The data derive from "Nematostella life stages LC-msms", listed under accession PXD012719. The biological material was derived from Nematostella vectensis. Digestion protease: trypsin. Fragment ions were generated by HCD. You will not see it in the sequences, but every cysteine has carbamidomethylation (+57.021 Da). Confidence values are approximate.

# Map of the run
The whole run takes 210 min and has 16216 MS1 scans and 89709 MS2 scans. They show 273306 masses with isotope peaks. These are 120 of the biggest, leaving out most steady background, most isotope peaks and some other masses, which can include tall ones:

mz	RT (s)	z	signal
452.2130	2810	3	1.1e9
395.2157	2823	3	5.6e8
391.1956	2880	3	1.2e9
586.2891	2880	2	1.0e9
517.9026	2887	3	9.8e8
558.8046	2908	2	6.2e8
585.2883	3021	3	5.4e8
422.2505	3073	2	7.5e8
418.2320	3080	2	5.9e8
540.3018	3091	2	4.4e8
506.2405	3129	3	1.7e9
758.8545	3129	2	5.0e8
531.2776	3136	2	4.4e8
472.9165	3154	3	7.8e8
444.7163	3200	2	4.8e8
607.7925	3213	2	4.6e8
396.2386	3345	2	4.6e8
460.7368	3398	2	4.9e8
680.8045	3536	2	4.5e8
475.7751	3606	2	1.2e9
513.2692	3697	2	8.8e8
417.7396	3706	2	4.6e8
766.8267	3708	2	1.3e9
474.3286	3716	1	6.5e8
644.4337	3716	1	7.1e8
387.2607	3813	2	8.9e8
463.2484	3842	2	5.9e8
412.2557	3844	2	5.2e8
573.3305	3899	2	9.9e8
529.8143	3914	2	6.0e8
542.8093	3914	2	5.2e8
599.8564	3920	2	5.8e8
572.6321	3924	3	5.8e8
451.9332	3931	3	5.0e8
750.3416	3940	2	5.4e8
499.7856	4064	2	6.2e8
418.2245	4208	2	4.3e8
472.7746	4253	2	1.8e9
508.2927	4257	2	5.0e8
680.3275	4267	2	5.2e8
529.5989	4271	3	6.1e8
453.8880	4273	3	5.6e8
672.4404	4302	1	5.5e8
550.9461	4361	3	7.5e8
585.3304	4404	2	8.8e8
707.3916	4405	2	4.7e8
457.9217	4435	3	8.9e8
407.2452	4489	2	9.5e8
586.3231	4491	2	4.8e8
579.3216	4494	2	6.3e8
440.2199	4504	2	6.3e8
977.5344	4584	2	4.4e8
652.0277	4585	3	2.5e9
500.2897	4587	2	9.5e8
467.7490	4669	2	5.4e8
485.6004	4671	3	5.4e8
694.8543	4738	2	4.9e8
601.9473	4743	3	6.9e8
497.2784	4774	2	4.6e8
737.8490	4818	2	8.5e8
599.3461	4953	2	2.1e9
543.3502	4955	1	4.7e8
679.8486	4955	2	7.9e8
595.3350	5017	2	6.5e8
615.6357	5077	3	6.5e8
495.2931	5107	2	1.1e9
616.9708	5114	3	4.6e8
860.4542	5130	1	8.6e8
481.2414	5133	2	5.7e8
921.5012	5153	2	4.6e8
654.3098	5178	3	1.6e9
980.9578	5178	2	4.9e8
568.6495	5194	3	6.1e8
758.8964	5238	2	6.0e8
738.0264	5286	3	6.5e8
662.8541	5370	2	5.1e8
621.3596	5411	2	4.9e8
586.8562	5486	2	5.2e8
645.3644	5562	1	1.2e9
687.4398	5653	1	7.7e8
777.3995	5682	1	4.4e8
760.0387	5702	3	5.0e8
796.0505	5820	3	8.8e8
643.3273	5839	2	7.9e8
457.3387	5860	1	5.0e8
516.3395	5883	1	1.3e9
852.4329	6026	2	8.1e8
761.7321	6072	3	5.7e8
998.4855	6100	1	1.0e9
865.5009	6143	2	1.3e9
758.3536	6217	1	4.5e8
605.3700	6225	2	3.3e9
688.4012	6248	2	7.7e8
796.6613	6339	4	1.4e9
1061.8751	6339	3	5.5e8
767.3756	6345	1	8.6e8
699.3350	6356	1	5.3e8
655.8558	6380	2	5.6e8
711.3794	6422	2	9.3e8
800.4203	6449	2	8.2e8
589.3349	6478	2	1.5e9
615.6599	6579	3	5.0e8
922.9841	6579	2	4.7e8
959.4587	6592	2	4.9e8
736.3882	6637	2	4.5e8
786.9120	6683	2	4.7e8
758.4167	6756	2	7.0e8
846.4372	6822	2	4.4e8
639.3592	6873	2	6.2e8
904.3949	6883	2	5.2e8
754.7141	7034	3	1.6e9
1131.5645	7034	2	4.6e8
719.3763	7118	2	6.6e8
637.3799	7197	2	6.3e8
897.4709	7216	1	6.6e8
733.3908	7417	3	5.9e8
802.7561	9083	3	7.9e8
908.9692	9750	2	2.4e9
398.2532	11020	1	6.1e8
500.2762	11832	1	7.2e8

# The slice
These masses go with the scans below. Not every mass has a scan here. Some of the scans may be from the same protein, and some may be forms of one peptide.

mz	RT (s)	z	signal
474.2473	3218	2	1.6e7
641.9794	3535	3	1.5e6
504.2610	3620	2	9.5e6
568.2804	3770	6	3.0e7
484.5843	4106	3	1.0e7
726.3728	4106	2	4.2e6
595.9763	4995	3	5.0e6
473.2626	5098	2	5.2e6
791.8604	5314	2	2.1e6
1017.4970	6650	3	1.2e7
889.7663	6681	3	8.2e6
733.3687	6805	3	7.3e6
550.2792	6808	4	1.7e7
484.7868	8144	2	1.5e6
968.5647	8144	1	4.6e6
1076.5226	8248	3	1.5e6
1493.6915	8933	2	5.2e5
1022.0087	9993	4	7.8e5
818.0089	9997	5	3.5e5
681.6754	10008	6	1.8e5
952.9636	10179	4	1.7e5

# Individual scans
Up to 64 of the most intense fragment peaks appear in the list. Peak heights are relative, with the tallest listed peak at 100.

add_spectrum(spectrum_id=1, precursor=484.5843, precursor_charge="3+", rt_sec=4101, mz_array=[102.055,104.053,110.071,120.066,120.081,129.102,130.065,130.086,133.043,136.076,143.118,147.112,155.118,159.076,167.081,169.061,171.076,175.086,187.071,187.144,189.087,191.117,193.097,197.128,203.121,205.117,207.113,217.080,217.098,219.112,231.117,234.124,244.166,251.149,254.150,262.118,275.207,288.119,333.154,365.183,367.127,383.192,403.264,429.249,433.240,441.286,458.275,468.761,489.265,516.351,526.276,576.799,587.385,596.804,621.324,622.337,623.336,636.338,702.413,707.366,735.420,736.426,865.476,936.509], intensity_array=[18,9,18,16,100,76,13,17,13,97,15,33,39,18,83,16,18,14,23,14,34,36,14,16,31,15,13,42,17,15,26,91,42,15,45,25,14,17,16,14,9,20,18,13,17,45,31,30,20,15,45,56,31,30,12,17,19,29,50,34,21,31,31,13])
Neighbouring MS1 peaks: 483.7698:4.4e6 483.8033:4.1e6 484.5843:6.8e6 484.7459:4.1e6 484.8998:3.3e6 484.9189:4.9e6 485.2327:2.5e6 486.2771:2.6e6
Interpreted peaks: 102.055 [a1], 129.102 [y1-H2O], 130.086 [y1-NH3], 136.076 [imm Y], 147.112 [y1], 159.076 [a2], 169.061 [b2-H2O], 187.071 [b2], 275.207 [y2], 288.119 [internal-TDA], 383.192 [b4-H2O], 403.264 [y3], 433.240 [y7(2+)], 468.761 [y8(2+)], 516.351 [y4], 526.276 [y9(2+)], 576.799 [y10(2+)], 587.385 [y5], 702.413 [y6], 865.476 [y7], 936.509 [y8]
Best match: EGITDAYDAIQKK, 0.99
Protein: Tetraspanin (NEMVEDRAFT_v1g236446, A7RLE8)

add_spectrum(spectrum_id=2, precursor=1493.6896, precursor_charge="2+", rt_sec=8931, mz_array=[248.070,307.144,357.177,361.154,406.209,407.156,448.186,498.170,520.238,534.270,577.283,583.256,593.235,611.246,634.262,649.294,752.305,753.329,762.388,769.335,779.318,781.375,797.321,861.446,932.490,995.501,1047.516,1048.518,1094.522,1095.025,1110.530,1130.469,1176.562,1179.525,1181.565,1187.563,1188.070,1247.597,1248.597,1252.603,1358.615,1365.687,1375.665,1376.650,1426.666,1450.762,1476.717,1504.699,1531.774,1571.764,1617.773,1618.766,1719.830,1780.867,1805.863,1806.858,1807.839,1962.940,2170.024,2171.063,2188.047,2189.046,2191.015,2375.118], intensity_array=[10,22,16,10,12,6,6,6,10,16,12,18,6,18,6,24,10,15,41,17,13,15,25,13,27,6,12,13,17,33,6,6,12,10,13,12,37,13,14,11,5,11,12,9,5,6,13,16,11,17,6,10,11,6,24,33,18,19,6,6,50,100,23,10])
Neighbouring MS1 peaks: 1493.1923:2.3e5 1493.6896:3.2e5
Interpreted peaks: 248.070 [internal-SC], 307.144 [y2], 357.177 [internal-LDQ], 361.154 [internal-SCI], 406.209 [y3], 448.186 [internal-SSCI], 498.170 [b4], 534.270 [y4], 583.256 [a5], 593.235 [b5-H2O], 611.246 [b5], 649.294 [y5], 762.388 [y6], 769.335 [a6], 779.318 [b6-H2O], 797.321 [b6], 861.446 [y7], 932.490 [y8], 1047.516 [y9], 1048.518 [y9 M+1], 1094.522 [y20(2+)], 1095.025 [y20(2+) M+1], 1176.562 [y10], 1179.525 [b10], 1187.563 [y21(2+)], 1188.070 [y21(2+) M+1], 1247.597 [y11], 1248.597 [y11 M+1], 1358.615 [y12-NH3], 1375.665 [y12], 1504.699 [y13], 1617.773 [y14], 1618.766 [y14 M+1], 1805.863 [y16], 1806.858 [y16 M+1], 2170.024 [y20-H2O], 2188.047 [y20], 2189.046 [y20 M+1]
Best match: YSSCIWPEGVSTLEQAEDAVLDQVCK isolated at M+2, 0.98
Protein: (S)-coclaurine-N-methyltransferase (NEMVEDRAFT_v1g237881, A7RFL5)

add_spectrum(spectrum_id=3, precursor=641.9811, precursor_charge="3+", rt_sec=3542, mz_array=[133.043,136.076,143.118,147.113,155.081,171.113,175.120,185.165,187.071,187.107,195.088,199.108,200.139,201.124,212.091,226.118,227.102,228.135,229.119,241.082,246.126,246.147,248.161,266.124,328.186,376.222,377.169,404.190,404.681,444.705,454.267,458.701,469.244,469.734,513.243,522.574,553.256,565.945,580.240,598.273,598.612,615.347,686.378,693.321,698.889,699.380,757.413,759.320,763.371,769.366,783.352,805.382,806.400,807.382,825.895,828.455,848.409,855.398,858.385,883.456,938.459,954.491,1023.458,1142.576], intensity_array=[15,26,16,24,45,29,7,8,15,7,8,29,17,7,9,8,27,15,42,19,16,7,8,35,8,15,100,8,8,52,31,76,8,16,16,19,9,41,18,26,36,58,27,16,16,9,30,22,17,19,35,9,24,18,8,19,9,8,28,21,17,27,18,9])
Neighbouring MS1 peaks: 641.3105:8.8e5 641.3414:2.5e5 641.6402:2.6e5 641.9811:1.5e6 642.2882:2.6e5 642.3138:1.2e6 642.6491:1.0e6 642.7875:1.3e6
Interpreted peaks: nothing assigned
Best match: no reliable match

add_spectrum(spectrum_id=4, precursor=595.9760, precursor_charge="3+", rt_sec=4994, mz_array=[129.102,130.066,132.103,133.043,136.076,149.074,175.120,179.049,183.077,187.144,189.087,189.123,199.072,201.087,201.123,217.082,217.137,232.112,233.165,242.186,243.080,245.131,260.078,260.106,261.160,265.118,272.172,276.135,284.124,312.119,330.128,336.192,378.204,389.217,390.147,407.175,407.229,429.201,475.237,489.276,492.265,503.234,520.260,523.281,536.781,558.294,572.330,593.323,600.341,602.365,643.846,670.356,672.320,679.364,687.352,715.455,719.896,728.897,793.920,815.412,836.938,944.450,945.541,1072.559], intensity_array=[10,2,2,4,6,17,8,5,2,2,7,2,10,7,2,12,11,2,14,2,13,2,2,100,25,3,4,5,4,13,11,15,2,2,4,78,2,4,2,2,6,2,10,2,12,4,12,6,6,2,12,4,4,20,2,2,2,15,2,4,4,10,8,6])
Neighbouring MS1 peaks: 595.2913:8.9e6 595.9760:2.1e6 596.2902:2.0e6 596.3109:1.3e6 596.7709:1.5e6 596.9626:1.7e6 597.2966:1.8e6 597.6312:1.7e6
Interpreted peaks: 175.120 [y1], 183.077 [b2-H2O], 201.087 [b2], 312.119 [b3-H2O], 330.128 [b3], 429.201 [b4], 536.781 [y8(2+)], 558.294 [y14(3+)], 572.330 [y4], 593.323 [y9(2+)], 643.846 [y10(2+)], 670.356 [y11-H2O(2+)], 679.364 [y11(2+)], 687.352 [y5], 719.896 [y12-H2O(2+)], 728.897 [y12(2+)], 815.412 [y6], 836.938 [y14(2+)], 944.450 [y7], 1072.559 [y8]
Best match: [Acetyl]-ASEVATLKEQDHFLR, 0.99
Protein: (S)-coclaurine-N-methyltransferase (NEMVEDRAFT_v1g237881, A7RFL5)

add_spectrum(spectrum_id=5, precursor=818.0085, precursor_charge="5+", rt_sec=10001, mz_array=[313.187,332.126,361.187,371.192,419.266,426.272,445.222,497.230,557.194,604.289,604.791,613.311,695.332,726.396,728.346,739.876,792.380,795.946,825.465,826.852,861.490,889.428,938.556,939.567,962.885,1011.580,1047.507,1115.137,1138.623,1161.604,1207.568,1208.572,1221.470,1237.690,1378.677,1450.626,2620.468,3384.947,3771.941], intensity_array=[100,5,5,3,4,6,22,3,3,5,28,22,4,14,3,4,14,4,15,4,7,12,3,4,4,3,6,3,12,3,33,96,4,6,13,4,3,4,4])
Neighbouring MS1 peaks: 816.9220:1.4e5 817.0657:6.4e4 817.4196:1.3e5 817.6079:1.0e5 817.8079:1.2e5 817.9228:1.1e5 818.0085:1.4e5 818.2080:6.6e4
Interpreted peaks: 332.126 [b3], 613.311 [y5], 726.396 [y6], 825.465 [y7], 938.556 [y8], 939.567 [y8 M+1], 1138.623 [y10], 1237.690 [y11]
Best match: AMEVDERPTEQYSDIGGLDQQIQELVEAIVLPMTHK isolated at M+3, 0.50; alternatively AMEVDERPTEQ[Deamidated]YSDIGGLDQQIQELVEAIVLPMTHK isolated at M+2, 0.05; alternatively none of these, 0.45
Deamidation and a 13C precursor both add about 1 Da.
Protein: AAA+ ATPase domain-containing protein (NEMVEDRAFT_v1g244951, A7SFP4), if the peptide is right

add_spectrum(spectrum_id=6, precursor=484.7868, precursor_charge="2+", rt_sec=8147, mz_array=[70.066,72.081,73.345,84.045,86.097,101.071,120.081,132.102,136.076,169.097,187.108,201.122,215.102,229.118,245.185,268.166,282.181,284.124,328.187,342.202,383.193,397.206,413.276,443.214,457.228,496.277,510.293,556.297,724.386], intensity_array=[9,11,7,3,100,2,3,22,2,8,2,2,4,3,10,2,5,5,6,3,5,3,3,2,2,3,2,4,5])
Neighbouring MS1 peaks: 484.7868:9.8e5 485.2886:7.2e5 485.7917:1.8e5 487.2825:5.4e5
Interpreted peaks: 70.066 [imm P], 72.081 [imm V], 86.097 [imm L/I], 132.102 [y1], 169.097 [internal-PA], 187.108 [a2], 201.122 [internal-DI-CO], 215.102 [b2], 229.118 [internal-DI], 245.185 [y2], 282.181 [internal-PAL], 284.124 [internal-DPA], 328.187 [b3], 342.202 [internal-DIL], 397.206 [internal-LDPA], 413.276 [y4], 457.228 [internal-DILD], 510.293 [y5-H2O], 556.297 [b5], 724.386 [b7]
Best match: VDILDPALL, 0.98
Protein: AAA+ ATPase domain-containing protein (NEMVEDRAFT_v1g244951, A7SFP4)

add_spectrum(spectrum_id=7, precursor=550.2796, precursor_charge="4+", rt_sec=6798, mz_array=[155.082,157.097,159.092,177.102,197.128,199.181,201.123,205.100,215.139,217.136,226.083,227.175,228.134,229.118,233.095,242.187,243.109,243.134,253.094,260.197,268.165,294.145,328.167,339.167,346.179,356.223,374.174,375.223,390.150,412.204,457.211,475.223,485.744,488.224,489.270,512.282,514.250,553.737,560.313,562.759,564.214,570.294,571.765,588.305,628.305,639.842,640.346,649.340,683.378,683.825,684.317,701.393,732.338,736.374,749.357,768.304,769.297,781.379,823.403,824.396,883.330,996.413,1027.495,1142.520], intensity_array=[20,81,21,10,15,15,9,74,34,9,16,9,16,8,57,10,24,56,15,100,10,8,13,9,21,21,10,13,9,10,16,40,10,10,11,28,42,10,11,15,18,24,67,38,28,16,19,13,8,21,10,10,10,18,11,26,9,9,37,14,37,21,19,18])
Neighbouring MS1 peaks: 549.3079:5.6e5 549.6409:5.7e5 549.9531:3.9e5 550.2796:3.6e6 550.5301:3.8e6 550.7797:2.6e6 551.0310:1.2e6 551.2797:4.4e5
Interpreted peaks: 199.181 [internal-LL-CO], 201.123 [internal-LD-CO], 205.100 [a2], 215.139 [internal-LE-CO], 227.175 [internal-LL], 228.134 [internal-LN], 229.118 [internal-LD], 233.095 [b2], 242.187 [y2-H2O], 243.109 [internal-NQ], 243.134 [internal-LE], 253.094 [internal-HD], 260.197 [y2], 328.167 [b3-H2O], 346.179 [b3], 374.174 [internal-MLE], 375.223 [y3], 390.150 [internal-HHD], 412.204 [y7(2+)], 457.211 [b4-H2O], 475.223 [b4], 485.744 [y8(2+)], 512.282 [y4], 514.250 [y9(2+)], 560.313 [a5], 562.759 [y10-H2O(2+)], 570.294 [b5-H2O], 571.765 [y10(2+)], 588.305 [b5], 628.305 [y11(2+)], 649.340 [y5], 683.378 [b6-H2O], 683.825 [y12-NH3(2+)], 701.393 [b6], 736.374 [y6], 749.357 [y13(2+)], 823.403 [y7], 1027.495 [y9], 1142.520 [y10]
Best match: TMLELLNQLDGFSSHHDIK, 0.99
Protein: AAA+ ATPase domain-containing protein (NEMVEDRAFT_v1g244951, A7SFP4)

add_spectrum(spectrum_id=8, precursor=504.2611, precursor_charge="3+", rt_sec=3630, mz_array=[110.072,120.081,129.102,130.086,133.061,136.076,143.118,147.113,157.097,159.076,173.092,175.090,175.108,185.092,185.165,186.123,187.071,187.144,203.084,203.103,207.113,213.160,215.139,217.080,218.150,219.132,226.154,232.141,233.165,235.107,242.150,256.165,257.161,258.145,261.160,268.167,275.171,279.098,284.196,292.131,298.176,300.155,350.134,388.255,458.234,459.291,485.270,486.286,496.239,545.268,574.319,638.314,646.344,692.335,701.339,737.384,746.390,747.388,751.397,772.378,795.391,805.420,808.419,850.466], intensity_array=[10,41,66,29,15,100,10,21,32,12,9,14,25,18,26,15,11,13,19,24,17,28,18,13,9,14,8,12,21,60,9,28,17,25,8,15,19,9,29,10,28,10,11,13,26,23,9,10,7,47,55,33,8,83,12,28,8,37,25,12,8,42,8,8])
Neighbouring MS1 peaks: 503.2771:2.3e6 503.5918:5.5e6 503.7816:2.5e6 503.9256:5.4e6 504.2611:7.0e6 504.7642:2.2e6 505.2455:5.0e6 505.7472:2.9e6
Interpreted peaks: 129.102 [y1-H2O], 130.086 [y1-NH3], 136.076 [imm Y], 147.113 [y1], 186.123 [b2], 257.161 [y2-H2O], 258.145 [y2-NH3], 275.171 [y2], 300.155 [internal-EGI], 350.134 [internal-DAY], 388.255 [y3], 459.291 [y4], 485.270 [b5], 574.319 [y5], 701.339 [b7], 737.384 [y6], 772.378 [b8], 808.419 [y7]
Best match: GKEGITDAYDAIQK isolated at M+2, 0.99
Protein: Tetraspanin (NEMVEDRAFT_v1g236446, A7RLE8)

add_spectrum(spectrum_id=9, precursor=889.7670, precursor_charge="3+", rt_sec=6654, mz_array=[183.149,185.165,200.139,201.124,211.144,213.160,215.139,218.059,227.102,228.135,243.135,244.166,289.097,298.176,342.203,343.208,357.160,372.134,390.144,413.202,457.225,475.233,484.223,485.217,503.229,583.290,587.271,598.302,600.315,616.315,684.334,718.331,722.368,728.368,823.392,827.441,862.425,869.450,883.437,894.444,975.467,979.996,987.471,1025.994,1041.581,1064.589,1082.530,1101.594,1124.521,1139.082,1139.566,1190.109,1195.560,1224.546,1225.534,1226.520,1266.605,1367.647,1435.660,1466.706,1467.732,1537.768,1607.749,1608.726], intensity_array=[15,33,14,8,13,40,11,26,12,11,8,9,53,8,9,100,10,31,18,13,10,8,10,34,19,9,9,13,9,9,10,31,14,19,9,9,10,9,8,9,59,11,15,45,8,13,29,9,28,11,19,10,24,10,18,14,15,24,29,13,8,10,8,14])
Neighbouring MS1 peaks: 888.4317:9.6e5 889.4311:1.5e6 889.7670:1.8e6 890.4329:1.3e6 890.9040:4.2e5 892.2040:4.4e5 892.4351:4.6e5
Interpreted peaks: nothing assigned
Best match: unassigned

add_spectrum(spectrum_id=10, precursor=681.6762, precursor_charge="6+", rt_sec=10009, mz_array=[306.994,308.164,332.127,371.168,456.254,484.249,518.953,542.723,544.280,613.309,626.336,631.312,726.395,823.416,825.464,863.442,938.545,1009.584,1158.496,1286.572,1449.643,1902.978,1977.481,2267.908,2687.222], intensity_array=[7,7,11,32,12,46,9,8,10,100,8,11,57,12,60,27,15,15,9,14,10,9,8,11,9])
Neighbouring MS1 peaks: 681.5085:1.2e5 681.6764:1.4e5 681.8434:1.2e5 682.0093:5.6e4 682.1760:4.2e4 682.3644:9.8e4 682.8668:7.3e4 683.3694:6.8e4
Interpreted peaks: 332.127 [b3], 484.249 [internal-ERPT], 613.309 [y5], 726.395 [y6], 825.464 [y7], 938.545 [y8], 1009.584 [y9], 1158.496 [b10], 1286.572 [b11], 1449.643 [b12]
Best match: AMEVDERPTEQYSDIGGLDQQIQELVEAIVLPMTHK isolated at M+2, 0.85; alternatively none of these, 0.15
Protein: AAA+ ATPase domain-containing protein (NEMVEDRAFT_v1g244951, A7SFP4)

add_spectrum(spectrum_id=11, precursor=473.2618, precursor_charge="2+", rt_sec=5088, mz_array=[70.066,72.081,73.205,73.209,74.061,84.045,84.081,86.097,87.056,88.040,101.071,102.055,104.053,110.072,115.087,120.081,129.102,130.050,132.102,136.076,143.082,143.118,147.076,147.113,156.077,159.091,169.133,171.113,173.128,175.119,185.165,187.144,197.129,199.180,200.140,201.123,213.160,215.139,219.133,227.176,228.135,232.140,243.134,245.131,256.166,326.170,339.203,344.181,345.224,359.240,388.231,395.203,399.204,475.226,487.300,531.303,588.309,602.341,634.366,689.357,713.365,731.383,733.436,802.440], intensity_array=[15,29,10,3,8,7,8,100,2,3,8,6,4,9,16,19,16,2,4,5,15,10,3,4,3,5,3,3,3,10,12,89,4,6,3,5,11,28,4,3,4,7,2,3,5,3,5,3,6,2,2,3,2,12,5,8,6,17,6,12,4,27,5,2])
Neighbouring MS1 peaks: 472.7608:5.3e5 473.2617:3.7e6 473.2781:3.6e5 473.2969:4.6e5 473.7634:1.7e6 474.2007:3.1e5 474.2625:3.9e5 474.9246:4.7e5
Interpreted peaks: 74.061 [a1], 84.045 [imm E-H2O], 86.097 [imm L/I], 102.055 [imm E], 143.118 [internal-LG-CO], 159.091 [imm W], 171.113 [internal-LG], 175.119 [y1], 187.144 [a2], 197.129 [b2-H2O], 215.139 [b2], 232.140 [y2], 243.134 [internal-LE], 326.170 [b3-H2O], 344.181 [b3], 345.224 [y3], 531.303 [y4], 602.341 [y5], 713.365 [y6-H2O], 731.383 [y6]
Best match: TLEAWLGR, 0.99
Protein: (S)-coclaurine-N-methyltransferase (NEMVEDRAFT_v1g237881, A7RFL5)

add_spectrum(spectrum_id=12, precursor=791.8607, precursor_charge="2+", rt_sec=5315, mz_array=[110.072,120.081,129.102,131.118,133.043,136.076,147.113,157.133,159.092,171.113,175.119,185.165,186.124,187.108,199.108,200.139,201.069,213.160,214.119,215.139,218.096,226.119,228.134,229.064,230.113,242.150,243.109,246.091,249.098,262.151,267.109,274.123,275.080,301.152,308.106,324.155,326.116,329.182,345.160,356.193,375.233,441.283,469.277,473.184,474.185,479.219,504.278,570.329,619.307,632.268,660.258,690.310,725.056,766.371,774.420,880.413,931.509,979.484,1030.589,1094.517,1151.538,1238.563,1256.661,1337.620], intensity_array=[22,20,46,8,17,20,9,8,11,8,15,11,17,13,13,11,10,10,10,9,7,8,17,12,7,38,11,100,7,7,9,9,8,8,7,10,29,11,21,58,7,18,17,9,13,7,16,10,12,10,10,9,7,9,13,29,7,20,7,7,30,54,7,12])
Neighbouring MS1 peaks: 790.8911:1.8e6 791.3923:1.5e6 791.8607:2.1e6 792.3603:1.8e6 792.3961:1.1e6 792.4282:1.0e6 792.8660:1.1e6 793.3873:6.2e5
Interpreted peaks: 120.081 [imm F], 175.119 [y1], 218.096 [a2], 229.064 [b2-NH3], 246.091 [b2], 262.151 [y2], 301.152 [internal-NVS], 345.160 [b3], 375.233 [y3], 504.278 [y4], 619.307 [y5], 766.371 [y6], 880.413 [y7], 979.484 [y8], 1094.517 [y9], 1151.538 [y10], 1238.563 [y11], 1337.620 [y12]
Best match: MNVSGDVNFDELSR, 0.99
Protein: AAA+ ATPase domain-containing protein (NEMVEDRAFT_v1g244951, A7SFP4)

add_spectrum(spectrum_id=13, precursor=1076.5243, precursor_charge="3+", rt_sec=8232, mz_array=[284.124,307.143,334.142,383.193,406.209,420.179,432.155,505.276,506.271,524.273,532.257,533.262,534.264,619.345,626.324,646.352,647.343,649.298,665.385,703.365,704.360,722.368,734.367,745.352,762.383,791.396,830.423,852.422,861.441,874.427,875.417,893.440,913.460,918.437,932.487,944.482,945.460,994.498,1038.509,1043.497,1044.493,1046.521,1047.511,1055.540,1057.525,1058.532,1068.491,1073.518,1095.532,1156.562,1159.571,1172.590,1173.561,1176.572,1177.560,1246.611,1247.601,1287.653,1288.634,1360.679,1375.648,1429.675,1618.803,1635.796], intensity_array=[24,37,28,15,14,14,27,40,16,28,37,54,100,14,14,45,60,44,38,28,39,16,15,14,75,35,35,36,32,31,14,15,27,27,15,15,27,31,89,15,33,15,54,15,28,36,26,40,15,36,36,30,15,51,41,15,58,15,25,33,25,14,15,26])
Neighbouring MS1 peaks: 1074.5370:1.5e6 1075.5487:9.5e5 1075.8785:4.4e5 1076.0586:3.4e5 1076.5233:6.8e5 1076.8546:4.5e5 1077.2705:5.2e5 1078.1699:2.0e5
Interpreted peaks: 284.124 [internal-PEG], 307.143 [y2], 383.193 [internal-PEGV], 406.209 [y3], 534.264 [y4], 649.298 [y5], 745.352 [y6-NH3], 762.383 [y6], 852.422 [b7], 861.441 [y7], 932.487 [y8], 1038.509 [b8], 1047.511 [y9], 1176.572 [y10], 1246.611 [b10-H2O], 1247.601 [y11], 1375.648 [y12]
Best match: LKYSSCIWPEGVSTLEQAEDAVLDQVCK isolated at M+2, 0.90
Protein: (S)-coclaurine-N-methyltransferase (NEMVEDRAFT_v1g237881, A7RFL5)

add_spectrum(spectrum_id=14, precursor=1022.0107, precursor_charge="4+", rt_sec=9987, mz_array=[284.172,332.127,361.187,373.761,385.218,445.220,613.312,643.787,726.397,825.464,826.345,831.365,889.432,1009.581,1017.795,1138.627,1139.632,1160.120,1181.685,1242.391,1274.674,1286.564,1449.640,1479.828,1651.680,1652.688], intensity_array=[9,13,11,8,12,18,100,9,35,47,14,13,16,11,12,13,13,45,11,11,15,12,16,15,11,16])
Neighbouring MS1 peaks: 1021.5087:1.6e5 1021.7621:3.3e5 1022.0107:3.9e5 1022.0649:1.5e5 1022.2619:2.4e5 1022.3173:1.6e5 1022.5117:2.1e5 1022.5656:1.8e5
Interpreted peaks: 284.172 [y2], 332.127 [b3], 385.218 [y3], 613.312 [y5], 643.787 [b11(2+)], 726.397 [y6], 825.464 [y7], 826.345 [b14(2+)], 831.365 [b7], 1009.581 [y9], 1138.627 [y10], 1139.632 [y10 M+1], 1160.120 [y21(2+)], 1286.564 [b11], 1449.640 [b12], 1479.828 [y13], 1651.680 [b14], 1652.688 [b14 M+1]
Best match: AMEVDERPTEQYSDIGGLDQQIQELVEAIVLPMTHK isolated at M+2, 0.90
Protein: AAA+ ATPase domain-containing protein (NEMVEDRAFT_v1g244951, A7SFP4)

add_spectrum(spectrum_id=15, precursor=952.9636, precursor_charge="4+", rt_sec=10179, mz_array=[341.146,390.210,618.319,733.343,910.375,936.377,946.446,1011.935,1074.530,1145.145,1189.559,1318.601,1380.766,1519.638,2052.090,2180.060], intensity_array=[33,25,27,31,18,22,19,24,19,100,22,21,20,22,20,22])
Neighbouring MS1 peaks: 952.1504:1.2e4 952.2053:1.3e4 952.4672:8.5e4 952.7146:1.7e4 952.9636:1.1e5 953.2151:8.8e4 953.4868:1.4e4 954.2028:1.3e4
Interpreted peaks: 341.146 [internal-DPQ], 390.210 [y3], 618.319 [y5], 733.343 [y6], 946.446 [y8], 1074.530 [y10], 1189.559 [y11], 1318.601 [y12]
Best match: TLPYLVSNVIELLDVDPQDYAEEDGANVDLDSQR isolated at M+3, 0.40; alternatively TLPYLVSNVIELLDVDPQ[Deamidated]DYAEEDGANVDLDSQR isolated at M+2, 0.15; alternatively TLPYLVSN[Deamidated]VIELLDVDPQDYAEEDGANVDLDSQR isolated at M+2, 0.05; alternatively none of these, 0.40
Deamidation and a 13C precursor both add about 1 Da.
Protein: AAA+ ATPase domain-containing protein (NEMVEDRAFT_v1g244951, A7SFP4), if the peptide is right

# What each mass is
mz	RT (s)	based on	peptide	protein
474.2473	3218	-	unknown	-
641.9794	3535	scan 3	unknown	-
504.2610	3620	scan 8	GKEGITDAYDAIQK isolated at M+2	Tetraspanin (A7RLE8)
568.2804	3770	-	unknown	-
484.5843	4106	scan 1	EGITDAYDAIQKK	Tetraspanin (A7RLE8)
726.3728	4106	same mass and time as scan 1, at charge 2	EGITDAYDAIQKK	Tetraspanin (A7RLE8)
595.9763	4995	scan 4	[Acetyl]-ASEVATLKEQDHFLR	(S)-coclaurine-N-methyltransferase (A7RFL5)
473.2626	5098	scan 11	TLEAWLGR	(S)-coclaurine-N-methyltransferase (A7RFL5)
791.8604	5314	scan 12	MNVSGDVNFDELSR	AAA+ ATPase domain-containing protein (A7SFP4)
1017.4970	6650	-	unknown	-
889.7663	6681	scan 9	unknown	-
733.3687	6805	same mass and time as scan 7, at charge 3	TMLELLNQLDGFSSHHDIK	AAA+ ATPase domain-containing protein (A7SFP4)
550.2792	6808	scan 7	TMLELLNQLDGFSSHHDIK	AAA+ ATPase domain-containing protein (A7SFP4)
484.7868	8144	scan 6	VDILDPALL	AAA+ ATPase domain-containing protein (A7SFP4)
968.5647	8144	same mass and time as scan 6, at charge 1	VDILDPALL	AAA+ ATPase domain-containing protein (A7SFP4)
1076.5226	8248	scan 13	LKYSSCIWPEGVSTLEQAEDAVLDQVCK isolated at M+2	(S)-coclaurine-N-methyltransferase (A7RFL5)
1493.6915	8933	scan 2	YSSCIWPEGVSTLEQAEDAVLDQVCK isolated at M+2	(S)-coclaurine-N-methyltransferase (A7RFL5)
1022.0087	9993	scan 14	AMEVDERPTEQYSDIGGLDQQIQELVEAIVLPMTHK isolated at M+2	AAA+ ATPase domain-containing protein (A7SFP4)
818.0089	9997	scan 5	AMEVDERPTEQYSDIGGLDQQIQELVEAIVLPMTHK isolated at M+3 (only a guess)	AAA+ ATPase domain-containing protein (A7SFP4), if the peptide is right
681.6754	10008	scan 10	AMEVDERPTEQYSDIGGLDQQIQELVEAIVLPMTHK isolated at M+2	AAA+ ATPase domain-containing protein (A7SFP4)
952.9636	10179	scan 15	TLPYLVSNVIELLDVDPQDYAEEDGANVDLDSQR isolated at M+3 (only a guess)	AAA+ ATPase domain-containing protein (A7SFP4), if the peptide is right

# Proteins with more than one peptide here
- Scans 1 and 8: 2 peptides of Tetraspanin (NEMVEDRAFT_v1g236446, A7RLE8). These scans cover residues 130-144 of its 242 residues.
- Scans 2, 4, 11 and 13: 4 peptides of (S)-coclaurine-N-methyltransferase (NEMVEDRAFT_v1g237881, A7RFL5). These scans cover residues 2-16, 82-109 and 280-287 of its 349 residues.
- Scans 6, 7, 10, 12 and 14: 4 peptides of AAA+ ATPase domain-containing protein (NEMVEDRAFT_v1g244951, A7SFP4). These scans cover residues 163-198, 298-316, 324-332 and 362-375 of its 428 residues. Scans 5 and 15 may belong here too.